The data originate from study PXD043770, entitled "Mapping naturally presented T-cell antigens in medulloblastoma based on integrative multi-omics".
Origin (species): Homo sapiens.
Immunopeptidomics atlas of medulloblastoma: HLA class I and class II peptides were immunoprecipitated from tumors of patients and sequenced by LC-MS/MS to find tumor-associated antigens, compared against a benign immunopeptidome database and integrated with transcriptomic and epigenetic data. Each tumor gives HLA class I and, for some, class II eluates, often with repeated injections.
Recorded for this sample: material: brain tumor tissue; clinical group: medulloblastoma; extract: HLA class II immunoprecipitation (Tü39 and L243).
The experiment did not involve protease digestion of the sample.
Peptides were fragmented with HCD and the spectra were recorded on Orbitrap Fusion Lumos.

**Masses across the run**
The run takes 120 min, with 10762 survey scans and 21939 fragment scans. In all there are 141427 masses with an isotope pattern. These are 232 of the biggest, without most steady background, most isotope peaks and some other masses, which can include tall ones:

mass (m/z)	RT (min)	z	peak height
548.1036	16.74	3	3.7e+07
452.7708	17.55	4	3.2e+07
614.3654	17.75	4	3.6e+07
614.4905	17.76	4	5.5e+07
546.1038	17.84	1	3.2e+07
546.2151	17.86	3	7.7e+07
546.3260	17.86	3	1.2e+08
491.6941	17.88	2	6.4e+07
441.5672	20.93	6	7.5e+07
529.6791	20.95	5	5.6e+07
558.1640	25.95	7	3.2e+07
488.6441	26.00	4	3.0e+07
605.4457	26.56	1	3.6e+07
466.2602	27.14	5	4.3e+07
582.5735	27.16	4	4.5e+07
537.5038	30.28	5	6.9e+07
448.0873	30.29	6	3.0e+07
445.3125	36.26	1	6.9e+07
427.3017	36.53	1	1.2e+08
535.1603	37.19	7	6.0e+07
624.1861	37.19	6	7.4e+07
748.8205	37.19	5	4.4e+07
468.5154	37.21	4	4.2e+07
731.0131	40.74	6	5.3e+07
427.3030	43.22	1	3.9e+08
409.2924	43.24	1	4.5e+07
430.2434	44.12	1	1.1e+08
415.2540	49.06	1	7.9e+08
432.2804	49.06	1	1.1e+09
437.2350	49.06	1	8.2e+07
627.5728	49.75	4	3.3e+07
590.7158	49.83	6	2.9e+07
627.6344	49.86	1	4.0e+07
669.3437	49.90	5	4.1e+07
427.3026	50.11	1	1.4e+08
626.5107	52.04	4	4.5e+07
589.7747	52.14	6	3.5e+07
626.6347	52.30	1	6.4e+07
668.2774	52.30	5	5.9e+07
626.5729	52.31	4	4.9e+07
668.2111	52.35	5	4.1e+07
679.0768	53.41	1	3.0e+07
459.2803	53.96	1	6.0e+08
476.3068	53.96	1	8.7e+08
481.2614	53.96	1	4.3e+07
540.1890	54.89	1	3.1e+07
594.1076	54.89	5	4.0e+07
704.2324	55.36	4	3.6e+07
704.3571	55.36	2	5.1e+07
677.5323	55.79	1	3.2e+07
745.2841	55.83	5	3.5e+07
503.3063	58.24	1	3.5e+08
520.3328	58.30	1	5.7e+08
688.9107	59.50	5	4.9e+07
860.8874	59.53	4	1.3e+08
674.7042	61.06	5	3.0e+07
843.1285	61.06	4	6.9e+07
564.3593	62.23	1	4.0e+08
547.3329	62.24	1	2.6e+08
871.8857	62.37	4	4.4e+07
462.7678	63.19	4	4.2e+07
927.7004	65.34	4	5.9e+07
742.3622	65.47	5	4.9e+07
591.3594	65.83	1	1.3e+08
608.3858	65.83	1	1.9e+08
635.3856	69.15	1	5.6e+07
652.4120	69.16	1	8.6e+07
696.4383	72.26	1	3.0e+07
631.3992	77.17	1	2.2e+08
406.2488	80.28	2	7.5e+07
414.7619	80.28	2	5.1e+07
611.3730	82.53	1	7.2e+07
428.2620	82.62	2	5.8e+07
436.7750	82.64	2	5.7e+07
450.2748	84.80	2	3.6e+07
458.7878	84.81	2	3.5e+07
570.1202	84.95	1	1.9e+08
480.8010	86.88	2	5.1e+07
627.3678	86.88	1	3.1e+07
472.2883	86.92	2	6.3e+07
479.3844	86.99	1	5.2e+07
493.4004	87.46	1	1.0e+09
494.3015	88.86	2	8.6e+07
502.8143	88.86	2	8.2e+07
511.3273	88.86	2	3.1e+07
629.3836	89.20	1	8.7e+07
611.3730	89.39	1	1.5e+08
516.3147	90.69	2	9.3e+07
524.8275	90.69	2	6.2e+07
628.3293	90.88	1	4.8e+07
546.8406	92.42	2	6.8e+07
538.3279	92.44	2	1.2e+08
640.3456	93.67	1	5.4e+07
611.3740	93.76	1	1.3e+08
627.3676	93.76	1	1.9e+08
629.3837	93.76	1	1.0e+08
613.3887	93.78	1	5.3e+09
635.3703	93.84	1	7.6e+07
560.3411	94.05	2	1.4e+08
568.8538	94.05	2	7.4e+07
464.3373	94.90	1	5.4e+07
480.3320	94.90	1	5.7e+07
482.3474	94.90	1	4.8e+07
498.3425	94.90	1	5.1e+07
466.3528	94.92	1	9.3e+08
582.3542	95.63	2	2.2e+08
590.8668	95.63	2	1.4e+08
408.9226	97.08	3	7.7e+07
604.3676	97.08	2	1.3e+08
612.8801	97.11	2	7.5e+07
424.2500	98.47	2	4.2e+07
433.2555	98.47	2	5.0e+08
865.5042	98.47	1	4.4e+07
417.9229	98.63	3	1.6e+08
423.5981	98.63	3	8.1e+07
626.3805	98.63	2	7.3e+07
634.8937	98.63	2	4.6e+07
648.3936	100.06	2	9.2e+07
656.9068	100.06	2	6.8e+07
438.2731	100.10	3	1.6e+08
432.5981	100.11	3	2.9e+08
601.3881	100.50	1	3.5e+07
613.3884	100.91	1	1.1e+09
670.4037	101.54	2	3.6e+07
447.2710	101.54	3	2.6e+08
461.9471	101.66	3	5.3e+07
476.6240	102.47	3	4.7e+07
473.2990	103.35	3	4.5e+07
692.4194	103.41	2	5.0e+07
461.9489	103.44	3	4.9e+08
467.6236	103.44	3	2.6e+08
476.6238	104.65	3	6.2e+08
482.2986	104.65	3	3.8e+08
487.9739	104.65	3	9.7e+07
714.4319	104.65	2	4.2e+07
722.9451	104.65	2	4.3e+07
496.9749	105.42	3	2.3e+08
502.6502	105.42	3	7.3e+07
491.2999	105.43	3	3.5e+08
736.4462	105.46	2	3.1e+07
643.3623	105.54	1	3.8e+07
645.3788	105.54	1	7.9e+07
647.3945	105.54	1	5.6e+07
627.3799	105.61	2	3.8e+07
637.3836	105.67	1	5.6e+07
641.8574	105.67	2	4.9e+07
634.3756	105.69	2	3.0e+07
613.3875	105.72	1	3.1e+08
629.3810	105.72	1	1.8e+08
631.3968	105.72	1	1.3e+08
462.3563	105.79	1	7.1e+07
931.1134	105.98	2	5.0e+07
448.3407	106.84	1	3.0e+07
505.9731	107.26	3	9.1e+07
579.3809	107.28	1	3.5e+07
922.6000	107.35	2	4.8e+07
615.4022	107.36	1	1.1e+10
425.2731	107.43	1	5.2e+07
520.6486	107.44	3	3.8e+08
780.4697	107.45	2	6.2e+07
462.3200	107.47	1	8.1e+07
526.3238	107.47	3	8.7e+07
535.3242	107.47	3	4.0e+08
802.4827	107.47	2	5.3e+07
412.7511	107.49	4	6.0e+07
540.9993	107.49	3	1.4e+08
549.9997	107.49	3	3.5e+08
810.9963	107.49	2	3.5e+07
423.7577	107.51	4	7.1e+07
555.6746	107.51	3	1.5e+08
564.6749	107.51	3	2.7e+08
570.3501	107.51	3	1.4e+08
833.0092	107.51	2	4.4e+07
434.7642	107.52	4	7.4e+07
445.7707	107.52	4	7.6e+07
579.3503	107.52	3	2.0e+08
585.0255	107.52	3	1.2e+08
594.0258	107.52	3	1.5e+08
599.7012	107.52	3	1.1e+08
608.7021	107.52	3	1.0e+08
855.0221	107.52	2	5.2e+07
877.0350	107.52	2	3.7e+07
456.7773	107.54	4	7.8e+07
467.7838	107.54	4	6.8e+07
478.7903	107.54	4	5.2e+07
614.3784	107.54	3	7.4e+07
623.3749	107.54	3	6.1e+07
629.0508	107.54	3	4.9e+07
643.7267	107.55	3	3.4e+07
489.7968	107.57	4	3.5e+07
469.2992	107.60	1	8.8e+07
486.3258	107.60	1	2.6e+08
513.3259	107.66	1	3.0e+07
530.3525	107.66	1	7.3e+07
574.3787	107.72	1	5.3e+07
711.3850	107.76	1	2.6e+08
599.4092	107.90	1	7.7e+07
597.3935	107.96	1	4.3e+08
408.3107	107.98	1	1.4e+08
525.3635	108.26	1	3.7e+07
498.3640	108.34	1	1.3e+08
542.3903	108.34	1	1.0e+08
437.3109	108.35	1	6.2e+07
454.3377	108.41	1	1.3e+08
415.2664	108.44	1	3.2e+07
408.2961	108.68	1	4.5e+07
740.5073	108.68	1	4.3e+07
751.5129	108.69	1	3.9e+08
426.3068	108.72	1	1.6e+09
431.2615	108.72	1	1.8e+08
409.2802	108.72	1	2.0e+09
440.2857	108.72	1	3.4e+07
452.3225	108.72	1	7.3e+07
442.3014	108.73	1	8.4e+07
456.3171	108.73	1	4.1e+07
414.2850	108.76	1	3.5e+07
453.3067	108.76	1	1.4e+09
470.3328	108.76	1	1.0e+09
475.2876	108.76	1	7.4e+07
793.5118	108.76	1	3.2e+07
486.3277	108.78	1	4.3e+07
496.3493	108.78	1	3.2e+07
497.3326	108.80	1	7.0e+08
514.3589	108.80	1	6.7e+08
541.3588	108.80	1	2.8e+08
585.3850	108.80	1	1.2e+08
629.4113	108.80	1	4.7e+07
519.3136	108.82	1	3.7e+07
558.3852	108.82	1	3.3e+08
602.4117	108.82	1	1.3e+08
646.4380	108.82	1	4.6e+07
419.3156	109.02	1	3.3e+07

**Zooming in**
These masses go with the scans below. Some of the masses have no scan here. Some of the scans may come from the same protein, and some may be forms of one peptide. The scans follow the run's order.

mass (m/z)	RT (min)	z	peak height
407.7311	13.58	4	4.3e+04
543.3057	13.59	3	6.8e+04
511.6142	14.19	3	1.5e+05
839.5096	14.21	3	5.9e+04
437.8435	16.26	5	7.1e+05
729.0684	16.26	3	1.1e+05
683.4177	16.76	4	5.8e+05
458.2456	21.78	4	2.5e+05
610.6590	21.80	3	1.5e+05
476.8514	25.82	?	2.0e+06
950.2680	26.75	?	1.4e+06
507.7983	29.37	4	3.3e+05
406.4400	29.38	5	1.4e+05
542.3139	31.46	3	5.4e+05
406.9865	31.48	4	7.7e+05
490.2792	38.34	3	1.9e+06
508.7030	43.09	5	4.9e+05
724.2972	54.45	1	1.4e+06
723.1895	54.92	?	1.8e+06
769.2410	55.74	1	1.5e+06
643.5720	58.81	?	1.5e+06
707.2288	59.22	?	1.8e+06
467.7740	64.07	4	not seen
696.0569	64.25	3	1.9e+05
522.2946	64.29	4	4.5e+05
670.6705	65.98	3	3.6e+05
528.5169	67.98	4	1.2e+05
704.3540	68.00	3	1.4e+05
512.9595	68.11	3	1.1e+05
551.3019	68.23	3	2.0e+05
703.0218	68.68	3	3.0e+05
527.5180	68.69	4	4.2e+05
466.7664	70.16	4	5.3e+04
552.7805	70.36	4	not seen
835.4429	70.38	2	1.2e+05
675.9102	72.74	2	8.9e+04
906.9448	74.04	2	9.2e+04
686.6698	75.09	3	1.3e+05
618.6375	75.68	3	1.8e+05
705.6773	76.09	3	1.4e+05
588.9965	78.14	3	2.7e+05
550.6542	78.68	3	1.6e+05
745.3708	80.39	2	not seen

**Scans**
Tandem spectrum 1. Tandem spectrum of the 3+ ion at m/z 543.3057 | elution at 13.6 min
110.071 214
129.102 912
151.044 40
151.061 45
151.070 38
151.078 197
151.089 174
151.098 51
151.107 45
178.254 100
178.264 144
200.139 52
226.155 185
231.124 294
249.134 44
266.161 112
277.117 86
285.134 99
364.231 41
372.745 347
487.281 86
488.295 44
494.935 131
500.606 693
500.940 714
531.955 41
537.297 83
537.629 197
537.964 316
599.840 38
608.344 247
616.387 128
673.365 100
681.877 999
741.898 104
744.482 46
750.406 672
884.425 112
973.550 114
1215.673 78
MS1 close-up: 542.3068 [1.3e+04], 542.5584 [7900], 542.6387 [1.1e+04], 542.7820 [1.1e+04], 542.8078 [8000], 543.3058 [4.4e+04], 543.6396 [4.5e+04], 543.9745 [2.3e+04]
Fragment annotation: 110.071 -> H immonium; 249.134 -> b2-NH3; 266.161 -> b2; 277.117 -> int. FE; 285.134 -> int. HF; 364.231 -> y6-NH3++; 372.745 -> y6++; 487.281 -> y9++; 488.295 -> y4; 500.606 -> y13+++; 500.940 -> y13+++ isotope; 537.297 -> parent-H2O+++; 537.629 -> parent-NH3+++; 537.964 -> parent-NH3+++ isotope; 608.344 -> y11++; 616.387 -> y5; 673.365 -> y12-NH3++; 681.877 -> y12++; 741.898 -> y13-NH3++; 744.482 -> y6; 750.406 -> y13++; 884.425 -> b8; 973.550 -> y9; 1215.673 -> y11
Match: KHFELGGDKKRKGQ
Estimated confidence: almost certain
Not ruled out: -
Source protein: Large ribosomal subunit protein eL42 (RPL36A, P83881) (or a close relative)

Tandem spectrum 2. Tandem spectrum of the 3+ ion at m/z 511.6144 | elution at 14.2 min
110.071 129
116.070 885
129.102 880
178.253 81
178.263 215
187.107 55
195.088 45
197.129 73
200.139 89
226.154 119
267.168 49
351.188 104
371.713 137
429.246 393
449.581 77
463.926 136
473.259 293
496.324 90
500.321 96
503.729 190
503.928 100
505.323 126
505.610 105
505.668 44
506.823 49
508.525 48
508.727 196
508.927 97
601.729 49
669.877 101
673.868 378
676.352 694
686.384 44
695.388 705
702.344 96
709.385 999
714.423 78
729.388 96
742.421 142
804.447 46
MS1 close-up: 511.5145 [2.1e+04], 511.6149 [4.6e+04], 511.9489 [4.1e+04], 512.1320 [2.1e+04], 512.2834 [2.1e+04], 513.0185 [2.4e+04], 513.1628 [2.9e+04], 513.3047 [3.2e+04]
Fragment annotation: 110.071 -> H immonium; 116.070 -> y1; 187.107 -> y2; 195.088 -> b2; 351.188 -> b3; 429.246 -> y7++; 505.610 -> parent-H2O+++; 669.877 -> y11++; 673.868 -> b11++; 676.352 -> b6; 709.385 -> b12++; 729.388 -> y6; 804.447 -> b7
Match: GHRPLDKKREEAP
Estimated confidence: almost certain
Not ruled out: -
Source protein: Fibrinogen beta chain (FGB, P02675)

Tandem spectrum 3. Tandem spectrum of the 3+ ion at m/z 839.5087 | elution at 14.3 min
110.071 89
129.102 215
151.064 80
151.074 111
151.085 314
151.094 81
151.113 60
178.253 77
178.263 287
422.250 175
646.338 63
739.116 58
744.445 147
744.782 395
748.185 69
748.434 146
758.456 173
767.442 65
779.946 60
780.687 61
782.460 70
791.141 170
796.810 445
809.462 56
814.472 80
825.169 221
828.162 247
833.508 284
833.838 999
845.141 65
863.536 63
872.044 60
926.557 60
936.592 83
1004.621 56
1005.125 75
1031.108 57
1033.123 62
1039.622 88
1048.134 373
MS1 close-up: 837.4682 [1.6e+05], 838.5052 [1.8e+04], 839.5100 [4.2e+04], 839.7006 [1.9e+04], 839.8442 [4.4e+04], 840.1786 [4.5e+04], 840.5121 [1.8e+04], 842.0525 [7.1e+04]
Fragment annotation: 110.071 -> H immonium; 129.102 -> y1-H2O; 422.250 -> b4; 646.338 -> b6; 744.782 -> y18+++; 796.810 -> y20+++; 833.508 -> parent-H2O+++; 833.838 -> parent-NH3+++; 863.536 -> y14-NH3++; 872.044 -> y14++; 1004.621 -> y16++; 1005.125 -> y16++ isotope; 1039.622 -> y17-NH3++; 1048.134 -> y17++
Match: KGVHSHKKKKIRTSPTFRRPK
Estimated confidence: about even
Not ruled out: -
Source protein: Large ribosomal subunit protein uL23 (RPL23A, P62750), if the peptide is right

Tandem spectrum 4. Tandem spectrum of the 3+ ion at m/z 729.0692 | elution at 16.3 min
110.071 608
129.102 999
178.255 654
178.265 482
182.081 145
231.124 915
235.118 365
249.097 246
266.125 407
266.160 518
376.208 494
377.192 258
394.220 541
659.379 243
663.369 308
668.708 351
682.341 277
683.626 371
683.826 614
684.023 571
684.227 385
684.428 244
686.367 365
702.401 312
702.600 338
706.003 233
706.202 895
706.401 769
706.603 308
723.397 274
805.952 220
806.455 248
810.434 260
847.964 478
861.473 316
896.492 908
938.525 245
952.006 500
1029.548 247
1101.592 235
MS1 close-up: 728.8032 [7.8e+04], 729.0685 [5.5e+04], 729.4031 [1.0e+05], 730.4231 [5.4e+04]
Fragment annotation: 110.071 -> H immonium; 182.081 -> y1; 266.160 -> b2; 376.208 -> b3-H2O; 377.192 -> b3-NH3; 394.220 -> b3; 682.341 -> y6; 686.367 -> y17+++; 723.397 -> parent-NH3+++; 810.434 -> y7; 847.964 -> y14++; 896.492 -> y15++; 938.525 -> y8; 952.006 -> y16-NH3++; 1101.592 -> y9
Match: KHQPHKVTQYKKGKDSLY
Estimated confidence: highly likely
Not ruled out: -
Source protein: Large ribosomal subunit protein eL42 (RPL36A, P83881) (or a close relative)

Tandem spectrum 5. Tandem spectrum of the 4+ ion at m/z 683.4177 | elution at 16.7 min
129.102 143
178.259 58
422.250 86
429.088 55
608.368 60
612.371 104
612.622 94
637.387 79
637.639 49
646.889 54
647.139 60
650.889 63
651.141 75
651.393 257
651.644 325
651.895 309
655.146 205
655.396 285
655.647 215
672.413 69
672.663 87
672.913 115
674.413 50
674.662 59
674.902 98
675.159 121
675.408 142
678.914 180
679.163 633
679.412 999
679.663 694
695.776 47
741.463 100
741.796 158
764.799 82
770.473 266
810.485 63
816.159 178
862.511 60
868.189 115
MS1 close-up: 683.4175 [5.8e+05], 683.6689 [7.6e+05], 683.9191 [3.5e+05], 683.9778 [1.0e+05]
Fragment annotation: 422.250 -> b4; 612.371 -> y20++++; 612.622 -> y20++++ isotope; 651.393 -> y22++++; 651.644 -> y22++++ isotope; 651.895 -> y22++++ 2nd isotope; 678.914 -> parent-H2O++++; 679.163 -> parent-NH3++++; 679.412 -> parent-NH3++++ isotope; 679.663 -> parent-NH3++++ 2nd isotope; 695.776 -> y17+++; 741.463 -> y18+++; 741.796 -> y18+++ isotope; 770.473 -> y19+++; 816.159 -> y20+++; 868.189 -> y22+++
Match: KGVHSHKKKKIRTSPTFRRPKTL
Estimated confidence: about even
Not ruled out: -
Source protein: Large ribosomal subunit protein uL23 (RPL23A, P62750), if the peptide is right

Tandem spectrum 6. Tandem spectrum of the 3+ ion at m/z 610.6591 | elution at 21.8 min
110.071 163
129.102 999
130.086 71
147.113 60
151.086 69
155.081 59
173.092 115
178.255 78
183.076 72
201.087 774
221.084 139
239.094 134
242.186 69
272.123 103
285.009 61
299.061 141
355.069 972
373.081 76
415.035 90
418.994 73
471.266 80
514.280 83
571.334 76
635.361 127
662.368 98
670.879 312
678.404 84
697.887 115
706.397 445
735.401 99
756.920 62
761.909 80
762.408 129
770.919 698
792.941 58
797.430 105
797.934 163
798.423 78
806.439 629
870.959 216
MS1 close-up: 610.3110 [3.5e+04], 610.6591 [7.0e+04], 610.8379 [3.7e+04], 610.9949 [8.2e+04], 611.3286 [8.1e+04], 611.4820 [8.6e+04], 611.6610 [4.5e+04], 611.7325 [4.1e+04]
Fragment annotation: 201.087 -> y2-H2O; 242.186 -> b2; 272.123 -> y3-H2O; 571.334 -> b10++; 635.361 -> b11++; 662.368 -> b12-NH3++; 670.879 -> b12++; 697.887 -> b13-NH3++; 706.397 -> b13++; 761.909 -> b14-H2O++; 762.408 -> b14-NH3++; 770.919 -> b14++; 797.430 -> b15-H2O++; 797.934 -> b15-H2O++ isotope; 806.439 -> b15++; 870.959 -> b16++
Match: KLKGEKKDDVQAAEAEA
Estimated confidence: almost certain
Not ruled out: -
Source protein: Neuromodulin (GAP43, P17677)

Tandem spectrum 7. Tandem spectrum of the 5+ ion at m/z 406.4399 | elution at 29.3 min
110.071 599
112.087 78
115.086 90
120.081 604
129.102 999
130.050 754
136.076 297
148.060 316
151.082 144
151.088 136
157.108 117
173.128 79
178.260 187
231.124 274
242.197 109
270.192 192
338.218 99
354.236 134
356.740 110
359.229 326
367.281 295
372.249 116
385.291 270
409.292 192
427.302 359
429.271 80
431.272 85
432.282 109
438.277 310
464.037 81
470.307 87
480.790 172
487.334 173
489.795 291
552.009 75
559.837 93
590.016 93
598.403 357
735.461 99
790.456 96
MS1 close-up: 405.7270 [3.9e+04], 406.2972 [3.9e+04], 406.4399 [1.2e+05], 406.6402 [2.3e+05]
Fragment annotation: 110.071 -> H immonium; 112.087 -> R-NH3 immonium; 120.081 -> F immonium; 130.050 -> y1-H2O; 148.060 -> y1; 242.197 -> a2; 270.192 -> b2; 359.229 -> b6-H2O++; 432.282 -> b7++; 470.307 -> b4; 480.790 -> b8-H2O++; 489.795 -> b8++; 590.016 -> b15+++; 598.403 -> b5; 735.461 -> b6
Match: RIISKHKDLRTKGFSLE
Estimated confidence: almost certain
Not ruled out: -
Source protein: Calpain-1 catalytic subunit (CAPN1, P07384)

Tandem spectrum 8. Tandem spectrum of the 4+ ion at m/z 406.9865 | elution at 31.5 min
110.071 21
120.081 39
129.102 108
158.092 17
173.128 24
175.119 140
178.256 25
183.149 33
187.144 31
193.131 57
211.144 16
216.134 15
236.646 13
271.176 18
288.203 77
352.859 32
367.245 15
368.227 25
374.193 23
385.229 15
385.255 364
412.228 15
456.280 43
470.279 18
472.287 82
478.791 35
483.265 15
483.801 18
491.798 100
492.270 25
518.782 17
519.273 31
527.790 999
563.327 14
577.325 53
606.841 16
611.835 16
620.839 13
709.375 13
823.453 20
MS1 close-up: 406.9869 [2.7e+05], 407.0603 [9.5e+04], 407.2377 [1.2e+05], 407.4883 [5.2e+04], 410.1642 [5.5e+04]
Fragment annotation: 158.092 -> y1-NH3; 175.119 -> y1; 183.149 -> int. PL-CO; 193.131 -> y3++; 211.144 -> int. PL; 236.646 -> y4++; 271.176 -> y2-NH3; 288.203 -> y2; 367.245 -> y3-H2O; 368.227 -> y3-NH3; 385.255 -> y3; 412.228 -> b8-NH3++; 470.279 -> b9++; 472.287 -> y4; 518.782 -> b10-H2O++; 519.273 -> b10-NH3++; 527.790 -> b10++; 577.325 -> b11++; 611.835 -> b12-H2O++; 620.839 -> b12++; 823.453 -> b8-NH3
Match: AGTVRRQAVDVSPLR
Estimated confidence: almost certain
Not ruled out: -
Source protein: Small ribosomal subunit protein uS7 (RPS5, P46782)

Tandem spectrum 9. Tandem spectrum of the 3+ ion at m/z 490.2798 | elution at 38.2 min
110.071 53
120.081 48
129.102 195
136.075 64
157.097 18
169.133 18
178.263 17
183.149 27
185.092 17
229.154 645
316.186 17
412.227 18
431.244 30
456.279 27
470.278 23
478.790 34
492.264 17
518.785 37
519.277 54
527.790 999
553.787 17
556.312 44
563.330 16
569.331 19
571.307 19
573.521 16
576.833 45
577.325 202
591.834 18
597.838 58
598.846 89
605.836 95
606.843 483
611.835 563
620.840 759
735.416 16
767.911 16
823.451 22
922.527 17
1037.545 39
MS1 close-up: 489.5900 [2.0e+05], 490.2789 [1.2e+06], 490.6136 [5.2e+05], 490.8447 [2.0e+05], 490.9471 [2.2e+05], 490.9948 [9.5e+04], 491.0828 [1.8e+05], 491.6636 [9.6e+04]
Compared with scan 8, the neutral mass is about 156.10 Da lighter. Recurring here: that scan's b9++, b10++, b11++ and b12++. Shifted by that mass: that scan's y3 to 229.154 (y2 here), y4 to 316.186 (y3 here).
Fragment annotation: 157.097 -> int. SP-CO; 185.092 -> int. SP; 229.154 -> y2; 316.186 -> y3; 412.227 -> b8-NH3++; 470.278 -> b9++; 518.785 -> b10-H2O++; 519.277 -> b10-NH3++; 527.790 -> b10++; 577.325 -> b11++; 611.835 -> b12-H2O++; 620.840 -> b12++; 823.451 -> b8-NH3; 922.527 -> b9-NH3; 1037.545 -> b10-NH3
Match: AGTVRRQAVDVSPL
Estimated confidence: highly likely
Not ruled out: -
Source protein: Small ribosomal subunit protein uS7 (RPS5, P46782)

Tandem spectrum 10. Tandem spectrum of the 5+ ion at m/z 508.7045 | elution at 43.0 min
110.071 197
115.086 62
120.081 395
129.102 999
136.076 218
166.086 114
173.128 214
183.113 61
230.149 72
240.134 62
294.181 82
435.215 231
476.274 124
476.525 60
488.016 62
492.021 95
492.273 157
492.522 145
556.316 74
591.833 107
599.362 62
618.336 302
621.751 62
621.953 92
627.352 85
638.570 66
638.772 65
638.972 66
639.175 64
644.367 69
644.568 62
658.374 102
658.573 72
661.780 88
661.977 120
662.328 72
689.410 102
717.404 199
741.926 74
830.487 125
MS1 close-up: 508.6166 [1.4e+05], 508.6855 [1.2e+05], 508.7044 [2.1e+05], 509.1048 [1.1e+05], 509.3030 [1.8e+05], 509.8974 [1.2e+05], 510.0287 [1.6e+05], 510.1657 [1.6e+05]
Fragment annotation: 120.081 -> F immonium; 166.086 -> y1; 173.128 -> a2; 183.113 -> b2-H2O; 294.181 -> y2; 556.316 -> y9++; 591.833 -> y10++; 618.336 -> b5; 627.352 -> y11++; 689.410 -> a6; 717.404 -> b6; 741.926 -> y13++; 830.487 -> b7
Match: TVRFNVLKVTKAAGTKKQFQKF
Estimated confidence: highly likely
Not ruled out: -
Source protein: Small ribosomal subunit protein uS17 (RPS11, P62280)

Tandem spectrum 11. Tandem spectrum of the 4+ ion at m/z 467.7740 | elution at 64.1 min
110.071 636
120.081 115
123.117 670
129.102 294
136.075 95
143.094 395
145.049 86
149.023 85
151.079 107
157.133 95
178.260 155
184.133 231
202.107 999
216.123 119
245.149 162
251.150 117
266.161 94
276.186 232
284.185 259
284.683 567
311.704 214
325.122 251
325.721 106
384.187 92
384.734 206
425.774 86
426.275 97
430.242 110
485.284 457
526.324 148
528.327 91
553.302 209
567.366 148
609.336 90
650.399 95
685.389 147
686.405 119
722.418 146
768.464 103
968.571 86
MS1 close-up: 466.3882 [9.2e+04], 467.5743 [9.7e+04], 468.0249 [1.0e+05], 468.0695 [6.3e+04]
Fragment annotation: 110.071 -> H immonium; 266.161 -> b2; 384.187 -> y3; 553.302 -> y10++; 650.399 -> b6; 686.405 -> b13++
Match: HKLSLAISASHLILHID
Estimated confidence: highly likely
Not ruled out: -
Source protein: Protein kinase C-binding protein NELL2 (NELL2, Q99435)

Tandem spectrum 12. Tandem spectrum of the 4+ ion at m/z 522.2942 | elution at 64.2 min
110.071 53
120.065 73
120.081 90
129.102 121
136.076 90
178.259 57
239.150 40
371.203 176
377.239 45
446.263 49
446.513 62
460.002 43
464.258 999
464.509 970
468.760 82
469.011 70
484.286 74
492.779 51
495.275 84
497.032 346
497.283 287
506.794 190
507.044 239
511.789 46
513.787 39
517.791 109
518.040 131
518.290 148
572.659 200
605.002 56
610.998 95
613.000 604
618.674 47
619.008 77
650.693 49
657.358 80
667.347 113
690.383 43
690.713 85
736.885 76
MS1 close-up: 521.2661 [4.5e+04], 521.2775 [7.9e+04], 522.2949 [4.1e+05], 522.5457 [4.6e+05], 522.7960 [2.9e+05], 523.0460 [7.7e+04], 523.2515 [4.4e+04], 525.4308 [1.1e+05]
Fragment annotation: 120.065 -> y1; 120.081 -> b2-NH3++; 136.076 -> Y immonium; 239.150 -> b2-NH3; 371.203 -> b3; 377.239 -> b6++; 484.286 -> b4; 517.791 -> parent-H2O++++; 518.040 -> parent-NH3++++; 518.290 -> parent-NH3++++ isotope; 572.659 -> y13+++; 610.998 -> y14+++; 618.674 -> b14+++; 619.008 -> b14+++ isotope; 657.358 -> b10++; 667.347 -> y10++; 736.885 -> y11-NH3++
Match: VRDLLRYFYSRRIDIT
Estimated confidence: highly likely
Not ruled out: -
Source protein: Galectin-3-binding protein (LGALS3BP, Q08380)

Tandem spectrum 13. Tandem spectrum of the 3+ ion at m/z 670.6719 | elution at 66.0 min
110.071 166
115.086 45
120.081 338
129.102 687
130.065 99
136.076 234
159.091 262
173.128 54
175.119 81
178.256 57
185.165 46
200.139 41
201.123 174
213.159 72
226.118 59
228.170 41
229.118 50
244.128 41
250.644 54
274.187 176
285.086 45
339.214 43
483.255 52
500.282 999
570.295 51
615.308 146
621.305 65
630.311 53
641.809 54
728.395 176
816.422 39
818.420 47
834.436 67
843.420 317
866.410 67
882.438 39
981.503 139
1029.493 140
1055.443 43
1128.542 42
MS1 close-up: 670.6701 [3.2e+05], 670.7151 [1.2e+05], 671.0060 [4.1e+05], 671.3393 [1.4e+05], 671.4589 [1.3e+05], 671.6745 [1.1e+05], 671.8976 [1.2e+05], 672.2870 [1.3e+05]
Fragment annotation: 120.081 -> F immonium; 159.091 -> W immonium; 175.119 -> y1; 201.123 -> int. DL-CO; 228.170 -> b2; 229.118 -> int. DL; 244.128 -> int. KD; 250.644 -> y4++; 274.187 -> y2; 483.255 -> y4-NH3; 500.282 -> y4; 615.308 -> y5; 641.809 -> b10++; 728.395 -> y6; 816.422 -> b7-H2O; 834.436 -> b7; 843.420 -> y7; 981.503 -> b8; 1029.493 -> y8
Match: VKDKFSEFWDLDPEVR
Estimated confidence: almost certain
Not ruled out: -
Source protein: Apolipoprotein C-III (APOC3, P02656)

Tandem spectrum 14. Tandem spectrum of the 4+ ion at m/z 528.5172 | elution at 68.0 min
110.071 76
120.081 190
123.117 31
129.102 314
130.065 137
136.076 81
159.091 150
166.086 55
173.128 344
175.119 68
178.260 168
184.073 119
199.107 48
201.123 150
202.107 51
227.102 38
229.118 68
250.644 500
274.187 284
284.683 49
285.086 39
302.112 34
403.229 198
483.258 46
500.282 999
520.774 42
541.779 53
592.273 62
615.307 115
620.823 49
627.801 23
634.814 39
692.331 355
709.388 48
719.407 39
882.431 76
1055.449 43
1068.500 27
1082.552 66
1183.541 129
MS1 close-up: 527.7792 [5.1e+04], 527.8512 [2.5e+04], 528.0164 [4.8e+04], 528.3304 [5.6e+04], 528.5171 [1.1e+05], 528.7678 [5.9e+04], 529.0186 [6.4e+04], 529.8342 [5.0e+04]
Compared with scan 13, this peptide measures about 101.05 Da heavier. The peaks in common include that scan's y1, y2, y4, y4++ and y5. Shifted by that mass, divided by the ion's charge: that scan's b8 to 1082.552 (b9 here), b10++ to 692.331 (b11++ here).
Fragment annotation: 120.081 -> F immonium; 159.091 -> W immonium; 173.128 -> a2; 175.119 -> y1; 199.107 -> int. PE-CO; 201.123 -> b2; 227.102 -> int. PE; 229.118 -> int. DL; 250.644 -> y4++; 274.187 -> y2; 302.112 -> int. WD; 403.229 -> y3; 483.258 -> y4-NH3; 500.282 -> y4; 541.779 -> b9++; 615.307 -> y5; 634.814 -> b10++; 692.331 -> b11++; 719.407 -> b6; 1082.552 -> b9
Match: TVKDKFSEFWDLDPEVR
Estimated confidence: almost certain
Not ruled out: -
Source protein: Apolipoprotein C-III (APOC3, P02656)

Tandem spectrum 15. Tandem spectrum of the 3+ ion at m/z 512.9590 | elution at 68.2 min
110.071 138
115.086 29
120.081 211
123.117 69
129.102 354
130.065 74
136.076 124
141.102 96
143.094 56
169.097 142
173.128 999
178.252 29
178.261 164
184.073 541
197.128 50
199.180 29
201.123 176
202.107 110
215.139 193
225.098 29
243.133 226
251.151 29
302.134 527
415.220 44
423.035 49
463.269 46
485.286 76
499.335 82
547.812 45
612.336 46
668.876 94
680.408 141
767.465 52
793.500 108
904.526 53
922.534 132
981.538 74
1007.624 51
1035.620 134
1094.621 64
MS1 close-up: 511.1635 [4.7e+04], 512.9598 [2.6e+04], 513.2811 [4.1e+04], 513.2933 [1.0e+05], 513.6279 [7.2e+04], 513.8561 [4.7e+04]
Fragment annotation: 110.071 -> H immonium; 173.128 -> a2; 201.123 -> b2; 302.134 -> y3; 415.220 -> y4; 547.812 -> y10++; 612.336 -> y11++; 668.876 -> y12++; 981.538 -> y9; 1094.621 -> y10
Match: SLIELSTKLHLPAD
Estimated confidence: highly likely
Not ruled out: -
Source protein: Neurosecretory protein VGF (VGF, O15240)

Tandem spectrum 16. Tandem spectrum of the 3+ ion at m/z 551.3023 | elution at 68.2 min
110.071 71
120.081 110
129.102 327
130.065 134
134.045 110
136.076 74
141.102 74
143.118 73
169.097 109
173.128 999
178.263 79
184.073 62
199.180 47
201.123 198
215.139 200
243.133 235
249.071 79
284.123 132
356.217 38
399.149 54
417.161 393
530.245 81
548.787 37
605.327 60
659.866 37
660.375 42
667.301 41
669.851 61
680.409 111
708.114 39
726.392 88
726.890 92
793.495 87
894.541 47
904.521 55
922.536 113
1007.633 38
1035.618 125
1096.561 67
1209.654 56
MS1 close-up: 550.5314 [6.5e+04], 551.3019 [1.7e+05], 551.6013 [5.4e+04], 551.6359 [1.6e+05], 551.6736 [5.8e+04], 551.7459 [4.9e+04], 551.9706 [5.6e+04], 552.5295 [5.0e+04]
Compared with scan 15, this peptide measures about 115.03 Da heavier. The peaks in common include scan 15's b2. Shifted by that mass, divided by the ion's charge: that scan's y3 to 417.161 (y4 here), y4 to 530.245 (y5 here), y9 to 1096.561 (y10 here), y10 to 1209.654 (y11 here), y10++ to 605.327 (y11++ here).
Fragment annotation: 110.071 -> H immonium; 134.045 -> y1; 141.102 -> int. PA-CO; 169.097 -> int. PA; 173.128 -> a2; 201.123 -> b2; 215.139 -> int. IE-CO; 243.133 -> int. IE; 249.071 -> y2; 284.123 -> int. PAD; 356.217 -> int. LIE; 399.149 -> y4-H2O; 417.161 -> y4; 530.245 -> y5; 548.787 -> y10++; 605.327 -> y11++; 667.301 -> y6; 669.851 -> y12++; 726.392 -> y13++; 726.890 -> y13++ isotope; 1096.561 -> y10; 1209.654 -> y11
Match: SLIELSTKLHLPADD
Estimated confidence: almost certain
Not ruled out: -
Source protein: Neurosecretory protein VGF (VGF, O15240)

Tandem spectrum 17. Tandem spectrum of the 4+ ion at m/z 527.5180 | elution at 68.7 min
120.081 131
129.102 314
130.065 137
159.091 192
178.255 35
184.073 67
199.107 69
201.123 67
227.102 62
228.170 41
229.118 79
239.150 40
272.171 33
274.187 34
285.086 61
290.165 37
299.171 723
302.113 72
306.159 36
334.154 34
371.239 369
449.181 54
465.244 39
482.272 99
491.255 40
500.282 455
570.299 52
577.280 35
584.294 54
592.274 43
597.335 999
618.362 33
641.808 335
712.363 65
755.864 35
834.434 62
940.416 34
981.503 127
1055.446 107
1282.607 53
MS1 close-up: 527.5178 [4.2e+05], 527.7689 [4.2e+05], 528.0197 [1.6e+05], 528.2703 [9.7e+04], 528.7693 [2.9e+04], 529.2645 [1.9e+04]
Compared with scan 13, this peptide measures about 97.05 Da heavier. The peaks in common include that scan's b2, b7, b8 and b10++. Shifted by that mass, divided by the ion's charge: scan 13's y1 to 272.171 (y2 here), y2 to 371.239 (y3 here), y4 to 597.335 (y5 here), y4++ to 299.171 (y5++ here), y5 to 712.363 (y6 here).
Fragment annotation: 120.081 -> F immonium; 159.091 -> W immonium; 199.107 -> int. PE-CO; 201.123 -> int. DL-CO; 227.102 -> int. PE; 228.170 -> b2; 229.118 -> int. DL; 272.171 -> y2; 290.165 -> y5-H2O++; 299.171 -> y5++; 302.113 -> int. WD; 306.159 -> int. FW-CO; 334.154 -> int. FW; 371.239 -> y3; 449.181 -> int. FWD; 482.272 -> y4-H2O; 491.255 -> b8++; 500.282 -> y4; 584.294 -> b9++; 597.335 -> y5; 618.362 -> b5; 641.808 -> b10++; 712.363 -> y6; 755.864 -> b12++; 834.434 -> b7; 981.503 -> b8; 1282.607 -> b10
Match: VKDKFSEFWDLDPEVRP
Estimated confidence: almost certain
Not ruled out: -
Source protein: Apolipoprotein C-III (APOC3, P02656)

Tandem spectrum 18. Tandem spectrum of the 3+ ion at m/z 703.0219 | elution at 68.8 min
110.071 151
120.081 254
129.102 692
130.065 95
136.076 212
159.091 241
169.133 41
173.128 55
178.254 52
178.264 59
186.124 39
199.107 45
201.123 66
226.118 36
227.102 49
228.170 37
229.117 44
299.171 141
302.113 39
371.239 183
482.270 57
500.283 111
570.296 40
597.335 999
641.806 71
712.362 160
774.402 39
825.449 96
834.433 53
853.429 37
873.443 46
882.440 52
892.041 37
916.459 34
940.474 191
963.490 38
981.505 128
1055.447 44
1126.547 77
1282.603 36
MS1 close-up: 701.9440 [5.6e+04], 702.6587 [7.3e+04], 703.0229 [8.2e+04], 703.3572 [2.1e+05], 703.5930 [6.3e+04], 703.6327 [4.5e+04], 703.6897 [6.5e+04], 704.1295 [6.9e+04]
Same neutral mass as scan 17, in a different charge state and at about the same time. Shared peaks include scan 17's b8, b10, b10++, y3, y4, y5, y5++ and y6.
Fragment annotation: 120.081 -> F immonium; 159.091 -> W immonium; 186.124 -> y3++; 199.107 -> int. PE-CO; 201.123 -> int. DL-CO; 227.102 -> int. PE; 228.170 -> b2; 229.117 -> int. DL; 299.171 -> y5++; 302.113 -> int. WD; 371.239 -> y3; 482.270 -> y4-H2O; 500.283 -> y4; 597.335 -> y5; 641.806 -> b10++; 712.362 -> y6; 825.449 -> y7; 834.433 -> b7; 940.474 -> y8; 963.490 -> b8-H2O; 981.505 -> b8; 1126.547 -> y9; 1282.603 -> b10
Match: VKDKFSEFWDLDPEVRP
Estimated confidence: almost certain
Not ruled out: -
Source protein: Apolipoprotein C-III (APOC3, P02656)

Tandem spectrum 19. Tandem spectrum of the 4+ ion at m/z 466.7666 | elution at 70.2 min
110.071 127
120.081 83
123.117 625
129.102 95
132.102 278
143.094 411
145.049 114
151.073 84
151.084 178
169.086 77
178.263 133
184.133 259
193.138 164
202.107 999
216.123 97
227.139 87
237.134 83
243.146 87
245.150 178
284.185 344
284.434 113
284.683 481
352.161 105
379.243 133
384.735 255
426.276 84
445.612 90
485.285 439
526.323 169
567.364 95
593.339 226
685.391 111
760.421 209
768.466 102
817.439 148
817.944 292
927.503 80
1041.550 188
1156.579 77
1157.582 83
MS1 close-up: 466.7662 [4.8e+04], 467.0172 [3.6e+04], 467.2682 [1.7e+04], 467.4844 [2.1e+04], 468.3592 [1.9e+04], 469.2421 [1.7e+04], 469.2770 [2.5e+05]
Fragment annotation: 110.071 -> H immonium; 120.081 -> F immonium; 132.102 -> y1; 379.243 -> b3; 593.339 -> b5; 760.421 -> b13++; 817.439 -> b14++
Match: KLHVDPENFRLLGNVL
Estimated confidence: highly likely
Not ruled out: -
Source protein: Hemoglobin subunit beta (HBB, P68871) (or a close relative)

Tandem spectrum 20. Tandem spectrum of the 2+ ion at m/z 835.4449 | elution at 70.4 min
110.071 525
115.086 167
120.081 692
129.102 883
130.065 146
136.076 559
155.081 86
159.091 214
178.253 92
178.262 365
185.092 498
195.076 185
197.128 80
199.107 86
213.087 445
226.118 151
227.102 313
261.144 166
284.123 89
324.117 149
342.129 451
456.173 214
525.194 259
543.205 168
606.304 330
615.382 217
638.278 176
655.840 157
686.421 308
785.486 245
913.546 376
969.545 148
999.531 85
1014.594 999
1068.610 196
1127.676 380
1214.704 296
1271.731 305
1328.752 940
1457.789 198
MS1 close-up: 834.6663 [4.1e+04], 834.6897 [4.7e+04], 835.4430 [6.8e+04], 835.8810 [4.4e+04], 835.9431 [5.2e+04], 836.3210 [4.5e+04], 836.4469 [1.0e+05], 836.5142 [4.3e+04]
Fragment annotation: 185.092 -> a2; 195.076 -> b2-H2O; 199.107 -> int. PE-CO; 213.087 -> b2; 227.102 -> int. PE; 261.144 -> y2; 284.123 -> int. PEG; 324.117 -> b3-H2O; 342.129 -> b3; 456.173 -> b5; 525.194 -> b6-H2O; 543.205 -> b6; 606.304 -> b12++; 615.382 -> y5; 638.278 -> b7-H2O; 655.840 -> b13++; 686.421 -> y6; 785.486 -> y7; 913.546 -> y8; 1014.594 -> y9; 1127.676 -> y10; 1214.704 -> y11; 1271.731 -> y12; 1328.752 -> y13; 1457.789 -> y14
Match: DPEGGSITQVARVVIE
Estimated confidence: almost certain
Not ruled out: -
Source protein: Spondin-1 (SPON1, Q9HCB6)

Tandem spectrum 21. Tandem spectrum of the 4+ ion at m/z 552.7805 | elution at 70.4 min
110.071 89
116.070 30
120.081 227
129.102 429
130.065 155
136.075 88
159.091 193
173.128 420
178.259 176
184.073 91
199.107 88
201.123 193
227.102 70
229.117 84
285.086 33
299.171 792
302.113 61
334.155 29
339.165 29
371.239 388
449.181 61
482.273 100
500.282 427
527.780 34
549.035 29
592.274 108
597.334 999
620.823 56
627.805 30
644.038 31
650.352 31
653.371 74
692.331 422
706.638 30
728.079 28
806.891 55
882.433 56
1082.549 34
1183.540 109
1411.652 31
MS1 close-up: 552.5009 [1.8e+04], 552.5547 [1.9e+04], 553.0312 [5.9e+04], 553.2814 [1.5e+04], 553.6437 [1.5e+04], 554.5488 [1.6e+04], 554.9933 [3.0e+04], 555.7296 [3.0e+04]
Relative to scan 14, the neutral mass is about 97.05 Da heavier. Shared peaks include that scan's b2, b9 and b11++. Moved by the same mass, divided by the ion's charge: that scan's y2 to 371.239 (y3 here), y3 to 500.282 (y4 here), y4 to 597.334 (y5 here), y4++ to 299.171 (y5++ here).
Fragment annotation: 116.070 -> y1; 120.081 -> F immonium; 159.091 -> W immonium; 173.128 -> a2; 199.107 -> int. PE-CO; 201.123 -> b2; 227.102 -> int. PE; 229.117 -> int. DL; 299.171 -> y5++; 302.113 -> int. WD; 334.155 -> int. FW; 371.239 -> y3; 449.181 -> int. FWD; 482.273 -> y4-H2O; 500.282 -> y4; 597.334 -> y5; 692.331 -> b11++; 1082.549 -> b9
Match: TVKDKFSEFWDLDPEVRP
Estimated confidence: highly likely
Not ruled out: -
Source protein: Apolipoprotein C-III (APOC3, P02656)

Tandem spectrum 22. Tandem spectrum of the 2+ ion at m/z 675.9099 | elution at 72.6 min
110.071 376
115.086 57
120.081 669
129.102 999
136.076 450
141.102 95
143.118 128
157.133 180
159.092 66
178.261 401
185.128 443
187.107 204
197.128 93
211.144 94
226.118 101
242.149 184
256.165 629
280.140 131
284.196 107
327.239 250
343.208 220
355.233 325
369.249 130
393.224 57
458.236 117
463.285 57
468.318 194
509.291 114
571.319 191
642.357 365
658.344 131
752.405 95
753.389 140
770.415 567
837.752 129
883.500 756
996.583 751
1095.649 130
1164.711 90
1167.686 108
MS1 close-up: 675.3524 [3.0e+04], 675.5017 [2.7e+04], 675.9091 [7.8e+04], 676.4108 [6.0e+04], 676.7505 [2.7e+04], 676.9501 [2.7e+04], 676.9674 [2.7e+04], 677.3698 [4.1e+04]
Fragment annotation: 157.133 -> a2; 185.128 -> b2; 187.107 -> y2; 242.149 -> int. LQ; 256.165 -> b3; 284.196 -> int. AVL; 327.239 -> a4; 343.208 -> y3; 355.233 -> b4; 458.236 -> y4; 468.318 -> b5; 571.319 -> y5; 642.357 -> y6; 752.405 -> y7-H2O; 753.389 -> y7-NH3; 770.415 -> y7; 883.500 -> y8; 996.583 -> y9; 1095.649 -> y10; 1164.711 -> b11
Match: LAAVLLQALDRPA
Estimated confidence: almost certain
Not ruled out: -
Source protein: Neurosecretory protein VGF (VGF, O15240)

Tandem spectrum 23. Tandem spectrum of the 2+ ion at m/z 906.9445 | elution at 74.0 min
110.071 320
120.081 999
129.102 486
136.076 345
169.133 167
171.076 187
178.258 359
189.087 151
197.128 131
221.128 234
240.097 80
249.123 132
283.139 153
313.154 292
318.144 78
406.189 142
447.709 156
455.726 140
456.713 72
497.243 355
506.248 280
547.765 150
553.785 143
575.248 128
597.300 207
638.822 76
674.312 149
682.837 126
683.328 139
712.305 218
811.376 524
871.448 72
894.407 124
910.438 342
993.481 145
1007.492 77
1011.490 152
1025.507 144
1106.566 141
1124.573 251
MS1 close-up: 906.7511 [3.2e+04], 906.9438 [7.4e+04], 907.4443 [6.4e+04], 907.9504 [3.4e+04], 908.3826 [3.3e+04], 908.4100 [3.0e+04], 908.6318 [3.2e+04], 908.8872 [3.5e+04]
Fragment annotation: 110.071 -> H immonium; 120.081 -> F immonium; 136.076 -> Y immonium; 169.133 -> a2; 171.076 -> int. ST-H2O; 189.087 -> int. ST; 197.128 -> b2; 221.128 -> int. TF-CO; 249.123 -> int. TF; 283.139 -> int. PGQ; 313.154 -> y2; 455.726 -> b8++; 497.243 -> b9-H2O++; 506.248 -> b9++; 553.785 -> b10-H2O++; 575.248 -> int. PGQEY; 597.300 -> b11-H2O++; 674.312 -> b6; 712.305 -> int. PGQEYH; 811.376 -> b7; 910.438 -> b8; 993.481 -> b9-H2O; 1011.490 -> b9; 1106.566 -> b10-H2O; 1124.573 -> b10
Match: VPGQEYHVTISTSTFF
Estimated confidence: highly likely
Not ruled out: -
Source protein: Reelin (RELN, P78509)

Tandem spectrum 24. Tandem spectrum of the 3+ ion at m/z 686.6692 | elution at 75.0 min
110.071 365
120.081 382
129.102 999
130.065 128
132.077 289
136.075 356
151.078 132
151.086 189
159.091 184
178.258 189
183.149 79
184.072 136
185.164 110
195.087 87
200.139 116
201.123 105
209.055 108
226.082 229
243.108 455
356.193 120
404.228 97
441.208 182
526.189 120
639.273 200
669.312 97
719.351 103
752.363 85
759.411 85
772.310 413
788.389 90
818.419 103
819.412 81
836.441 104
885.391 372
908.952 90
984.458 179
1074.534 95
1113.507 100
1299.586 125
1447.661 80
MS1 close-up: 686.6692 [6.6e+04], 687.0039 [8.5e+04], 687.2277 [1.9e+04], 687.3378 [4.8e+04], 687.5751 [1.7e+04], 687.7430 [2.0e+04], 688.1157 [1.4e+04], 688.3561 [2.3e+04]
Fragment annotation: 110.071 -> H immonium; 120.081 -> F immonium; 159.091 -> W immonium; 195.087 -> int. HG; 200.139 -> int. AK; 201.123 -> int. IS; 226.082 -> b2-NH3; 243.108 -> b2; 356.193 -> b3; 404.228 -> int. GAKF; 441.208 -> y4; 759.411 -> b7; 772.310 -> y7; 885.391 -> y8; 984.458 -> y9; 1074.534 -> b9; 1113.507 -> y10; 1299.586 -> y11
Match: NQIGAKFWEVISDEHGID
Estimated confidence: highly likely
Not ruled out: -
Source protein: Tubulin beta-2B chain (TUBB2B, Q9BVA1) (or a close relative)

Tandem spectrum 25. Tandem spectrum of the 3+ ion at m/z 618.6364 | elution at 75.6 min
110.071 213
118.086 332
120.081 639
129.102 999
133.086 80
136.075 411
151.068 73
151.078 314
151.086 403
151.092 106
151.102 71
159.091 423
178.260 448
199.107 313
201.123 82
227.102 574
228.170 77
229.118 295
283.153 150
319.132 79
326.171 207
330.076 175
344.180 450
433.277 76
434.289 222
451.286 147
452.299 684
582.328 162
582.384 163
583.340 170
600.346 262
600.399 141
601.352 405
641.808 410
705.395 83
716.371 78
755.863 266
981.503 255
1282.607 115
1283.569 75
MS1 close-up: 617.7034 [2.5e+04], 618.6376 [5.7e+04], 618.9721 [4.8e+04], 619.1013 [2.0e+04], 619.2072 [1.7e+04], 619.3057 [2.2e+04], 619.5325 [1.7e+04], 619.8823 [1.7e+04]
Against scan 13, the neutral mass is about 156.11 Da lighter. Recurring here: scan 13's b2, b8 and b10++. Moved by the same mass: that scan's y4 to 344.180 (y3 here).
Fragment annotation: 118.086 -> y1; 120.081 -> F immonium; 159.091 -> W immonium; 228.170 -> b2; 229.118 -> y2-H2O; 326.171 -> b3-NH3; 344.180 -> y3; 600.346 -> b5-H2O; 641.808 -> b10++; 705.395 -> b6; 755.863 -> b12++; 981.503 -> b8; 1282.607 -> b10
Match: VKDKFSEFWDLDPEV
Estimated confidence: highly likely
Not ruled out: -
Source protein: Apolipoprotein C-III (APOC3, P02656)

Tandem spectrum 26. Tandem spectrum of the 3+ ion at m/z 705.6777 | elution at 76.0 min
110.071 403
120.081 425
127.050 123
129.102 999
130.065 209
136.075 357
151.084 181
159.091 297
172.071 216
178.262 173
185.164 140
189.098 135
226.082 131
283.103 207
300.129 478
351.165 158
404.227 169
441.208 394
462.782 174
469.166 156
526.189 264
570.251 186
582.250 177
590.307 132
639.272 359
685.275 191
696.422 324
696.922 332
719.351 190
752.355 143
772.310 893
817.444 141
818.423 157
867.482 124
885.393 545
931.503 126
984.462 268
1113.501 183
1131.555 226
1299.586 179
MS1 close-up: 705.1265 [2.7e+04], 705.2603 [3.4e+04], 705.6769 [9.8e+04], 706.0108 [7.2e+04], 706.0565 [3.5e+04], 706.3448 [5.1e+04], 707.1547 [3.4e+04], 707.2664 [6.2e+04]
Relative to scan 24, this peptide measures about 57.03 Da heavier. The peaks in common include that scan's y4, y7, y8, y9, y10 and y11. Moved by the same mass: that scan's b2 to 300.129 (b3 here), b9 to 1131.555 (b10 here).
Fragment annotation: 110.071 -> H immonium; 120.081 -> F immonium; 159.091 -> W immonium; 172.071 -> b2; 283.103 -> b3-NH3; 300.129 -> b3; 404.227 -> int. GAKF; 441.208 -> y4; 469.166 -> int. SDEH; 570.251 -> y5; 685.275 -> y6; 772.310 -> y7; 885.393 -> y8; 984.462 -> y9; 1113.501 -> y10; 1131.555 -> b10; 1299.586 -> y11
Match: GNQIGAKFWEVISDEHGID
Estimated confidence: almost certain
Not ruled out: -
Source protein: Tubulin beta-2B chain (TUBB2B, Q9BVA1) (or a close relative)

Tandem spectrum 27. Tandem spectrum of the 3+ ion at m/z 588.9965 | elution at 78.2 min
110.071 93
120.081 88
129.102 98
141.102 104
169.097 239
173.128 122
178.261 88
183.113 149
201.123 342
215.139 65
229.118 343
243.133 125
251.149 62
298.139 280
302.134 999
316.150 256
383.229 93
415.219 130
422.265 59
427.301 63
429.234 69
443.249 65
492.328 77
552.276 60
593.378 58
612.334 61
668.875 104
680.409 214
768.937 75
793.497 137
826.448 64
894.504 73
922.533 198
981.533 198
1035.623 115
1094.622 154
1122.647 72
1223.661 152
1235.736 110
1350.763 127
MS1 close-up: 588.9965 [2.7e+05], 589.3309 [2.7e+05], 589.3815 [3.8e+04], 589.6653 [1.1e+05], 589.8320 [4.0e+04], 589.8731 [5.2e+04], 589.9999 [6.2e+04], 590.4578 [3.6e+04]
Against scan 15, the neutral mass is about 228.11 Da heavier. Recurring here: scan 15's y3, y4, y9, y10, y11++ and y12++. Moved by the same mass: scan 15's b2 to 429.234 (b4 here).
Fragment annotation: 110.071 -> H immonium; 141.102 -> int. PA-CO; 169.097 -> int. PA; 201.123 -> a2; 215.139 -> int. IE-CO; 229.118 -> b2; 243.133 -> int. IE; 251.149 -> int. LH; 298.139 -> b3-H2O; 302.134 -> y3; 316.150 -> b3; 415.219 -> y4; 429.234 -> b4; 443.249 -> int. SLIE; 492.328 -> int. KLHL; 552.276 -> y5; 612.334 -> y11++; 668.875 -> y12++; 768.937 -> y14++; 826.448 -> y15++; 894.504 -> y8; 981.533 -> y9; 1094.622 -> y10; 1223.661 -> y11; 1350.763 -> b12
Match: IDSLIELSTKLHLPAD
Estimated confidence: almost certain
Not ruled out: -
Source protein: Neurosecretory protein VGF (VGF, O15240)

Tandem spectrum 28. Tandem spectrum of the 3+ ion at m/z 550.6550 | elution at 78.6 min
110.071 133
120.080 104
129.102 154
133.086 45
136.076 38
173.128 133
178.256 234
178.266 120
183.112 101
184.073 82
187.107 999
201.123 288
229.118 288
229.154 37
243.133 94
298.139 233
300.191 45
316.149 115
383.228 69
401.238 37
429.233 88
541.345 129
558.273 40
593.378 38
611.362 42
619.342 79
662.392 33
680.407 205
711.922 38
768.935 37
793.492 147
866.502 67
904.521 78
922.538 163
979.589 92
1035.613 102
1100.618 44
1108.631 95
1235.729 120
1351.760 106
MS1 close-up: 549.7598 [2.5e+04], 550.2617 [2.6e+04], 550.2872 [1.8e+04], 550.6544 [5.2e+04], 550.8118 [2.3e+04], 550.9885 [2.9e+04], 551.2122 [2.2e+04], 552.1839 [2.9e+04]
Compared with scan 27, the neutral mass is about 115.02 Da lighter. Shared peaks include that scan's b2, b3 and b4. Shifted by that mass: scan 27's y3 to 187.107 (y2 here), y4 to 300.191 (y3 here), y9 to 866.502 (y8 here), y10 to 979.589 (y9 here), y11 to 1108.631 (y10 here).
Fragment annotation: 110.071 -> H immonium; 187.107 -> y2; 201.123 -> a2; 229.118 -> b2; 243.133 -> int. IE; 298.139 -> b3-H2O; 300.191 -> y3; 316.149 -> b3; 401.238 -> a4; 429.233 -> b4; 611.362 -> y11++; 768.935 -> y14++; 866.502 -> y8; 979.589 -> y9; 1100.618 -> b10; 1108.631 -> y10
Match: IDSLIELSTKLHLPA
Estimated confidence: almost certain
Not ruled out: -
Source protein: Neurosecretory protein VGF (VGF, O15240)

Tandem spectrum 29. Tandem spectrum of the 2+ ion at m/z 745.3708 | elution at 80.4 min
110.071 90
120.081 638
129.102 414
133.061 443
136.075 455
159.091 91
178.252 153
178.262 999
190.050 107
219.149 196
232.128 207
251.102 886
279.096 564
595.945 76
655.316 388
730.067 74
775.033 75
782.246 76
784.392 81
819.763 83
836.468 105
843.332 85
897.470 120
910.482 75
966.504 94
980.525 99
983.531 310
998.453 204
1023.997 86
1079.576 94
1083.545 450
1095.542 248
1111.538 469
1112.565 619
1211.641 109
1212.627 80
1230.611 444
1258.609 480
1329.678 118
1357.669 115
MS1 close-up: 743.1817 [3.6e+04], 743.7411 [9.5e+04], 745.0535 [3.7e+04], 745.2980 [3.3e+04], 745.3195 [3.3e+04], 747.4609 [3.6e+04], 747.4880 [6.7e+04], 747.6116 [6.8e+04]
Fragment annotation: 120.081 -> F immonium; 133.061 -> y1; 136.075 -> Y immonium; 232.128 -> y2; 251.102 -> a2; 279.096 -> b2; 836.468 -> y7; 966.504 -> y8-NH3; 983.531 -> y8; 998.453 -> b8; 1083.545 -> a9; 1095.542 -> y9-NH3; 1111.538 -> b9; 1112.565 -> y9; 1211.641 -> y10; 1230.611 -> a10; 1258.609 -> b10; 1329.678 -> a11; 1357.669 -> b11
Match: DYVEFTRSLFVN
Estimated confidence: almost certain
Not ruled out: -
Source protein: Spectrin alpha chain, non-erythrocytic 1 (SPTAN1, Q13813)

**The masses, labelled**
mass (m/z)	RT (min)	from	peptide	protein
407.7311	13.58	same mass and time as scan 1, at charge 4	KHFELGGDKKRKGQ	RPL36A (or a close relative)
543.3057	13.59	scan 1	KHFELGGDKKRKGQ	RPL36A (or a close relative)
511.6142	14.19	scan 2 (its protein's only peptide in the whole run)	GHRPLDKKREEAP	FGB (rests on one peptide)
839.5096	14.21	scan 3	KGVHSHKKKKIRTSPTFRRPK (uncertain)	RPL23A, if the peptide is right
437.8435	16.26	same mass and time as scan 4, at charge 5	KHQPHKVTQYKKGKDSLY	RPL36A (or a close relative)
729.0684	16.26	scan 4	KHQPHKVTQYKKGKDSLY	RPL36A (or a close relative)
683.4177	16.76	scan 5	KGVHSHKKKKIRTSPTFRRPKTL (uncertain)	RPL23A, if the peptide is right
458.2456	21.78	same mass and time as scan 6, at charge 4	KLKGEKKDDVQAAEAEA	GAP43
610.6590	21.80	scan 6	KLKGEKKDDVQAAEAEA	GAP43
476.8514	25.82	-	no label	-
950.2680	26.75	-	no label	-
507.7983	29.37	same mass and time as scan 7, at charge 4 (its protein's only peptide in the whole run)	RIISKHKDLRTKGFSLE	CAPN1 (rests on one peptide)
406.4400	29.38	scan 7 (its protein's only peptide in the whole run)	RIISKHKDLRTKGFSLE	CAPN1 (rests on one peptide)
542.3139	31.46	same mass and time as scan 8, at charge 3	AGTVRRQAVDVSPLR	RPS5
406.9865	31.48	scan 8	AGTVRRQAVDVSPLR	RPS5
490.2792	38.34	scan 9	AGTVRRQAVDVSPL	RPS5
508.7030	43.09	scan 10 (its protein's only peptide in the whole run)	TVRFNVLKVTKAAGTKKQFQKF	RPS11 (rests on one peptide)
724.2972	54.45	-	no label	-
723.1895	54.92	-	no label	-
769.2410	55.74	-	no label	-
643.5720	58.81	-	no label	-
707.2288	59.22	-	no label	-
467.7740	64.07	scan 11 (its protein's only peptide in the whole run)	HKLSLAISASHLILHID	NELL2 (rests on one peptide)
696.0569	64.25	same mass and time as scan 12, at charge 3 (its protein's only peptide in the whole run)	VRDLLRYFYSRRIDIT	LGALS3BP (rests on one peptide)
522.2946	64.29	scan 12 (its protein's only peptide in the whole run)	VRDLLRYFYSRRIDIT	LGALS3BP (rests on one peptide)
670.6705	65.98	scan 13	VKDKFSEFWDLDPEVR	APOC3
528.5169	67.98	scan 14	TVKDKFSEFWDLDPEVR	APOC3
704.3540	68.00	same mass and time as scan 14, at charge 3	TVKDKFSEFWDLDPEVR	APOC3
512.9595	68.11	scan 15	SLIELSTKLHLPAD	VGF
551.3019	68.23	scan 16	SLIELSTKLHLPADD	VGF
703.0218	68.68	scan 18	VKDKFSEFWDLDPEVRP	APOC3
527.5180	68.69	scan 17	VKDKFSEFWDLDPEVRP	APOC3
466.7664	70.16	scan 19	KLHVDPENFRLLGNVL	HBB (or a close relative)
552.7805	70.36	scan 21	TVKDKFSEFWDLDPEVRP	APOC3
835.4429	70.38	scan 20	DPEGGSITQVARVVIE	SPON1
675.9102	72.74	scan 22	LAAVLLQALDRPA	VGF
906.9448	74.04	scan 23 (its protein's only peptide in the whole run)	VPGQEYHVTISTSTFF	RELN (rests on one peptide)
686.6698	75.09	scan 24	NQIGAKFWEVISDEHGID	TUBB2B (or a close relative)
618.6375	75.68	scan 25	VKDKFSEFWDLDPEV	APOC3
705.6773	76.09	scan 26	GNQIGAKFWEVISDEHGID	TUBB2B (or a close relative)
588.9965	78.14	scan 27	IDSLIELSTKLHLPAD	VGF
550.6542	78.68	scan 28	IDSLIELSTKLHLPA	VGF
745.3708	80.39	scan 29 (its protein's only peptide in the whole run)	DYVEFTRSLFVN	SPTAN1 (rests on one peptide)

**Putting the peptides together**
- Scans 1 and 4: 2 peptides of Large ribosomal subunit protein eL42 (RPL36A, P83881). These scans cover residues 17-34 and 89-102 of its 106 residues. Each could also come from a close relative.
- Scans 8 and 9: 2 peptides of Small ribosomal subunit protein uS7 (RPS5, P46782). These scans cover residues 131-145 of its 204 residues.
- Scans 13, 14, 17, 18, 21 and 25: 5 peptides of Apolipoprotein C-III (APOC3, P02656). These scans cover residues 76-93 of its 99 residues.
- Scans 15, 16, 22, 27 and 28: 5 peptides of Neurosecretory protein VGF (VGF, O15240). These scans cover residues 82-94 and 452-468 of its 615 residues.
- Scans 24 and 26: 2 peptides of Tubulin beta-2B chain (TUBB2B, Q9BVA1). These scans cover residues 13-31 of its 445 residues. Each could also come from a close relative.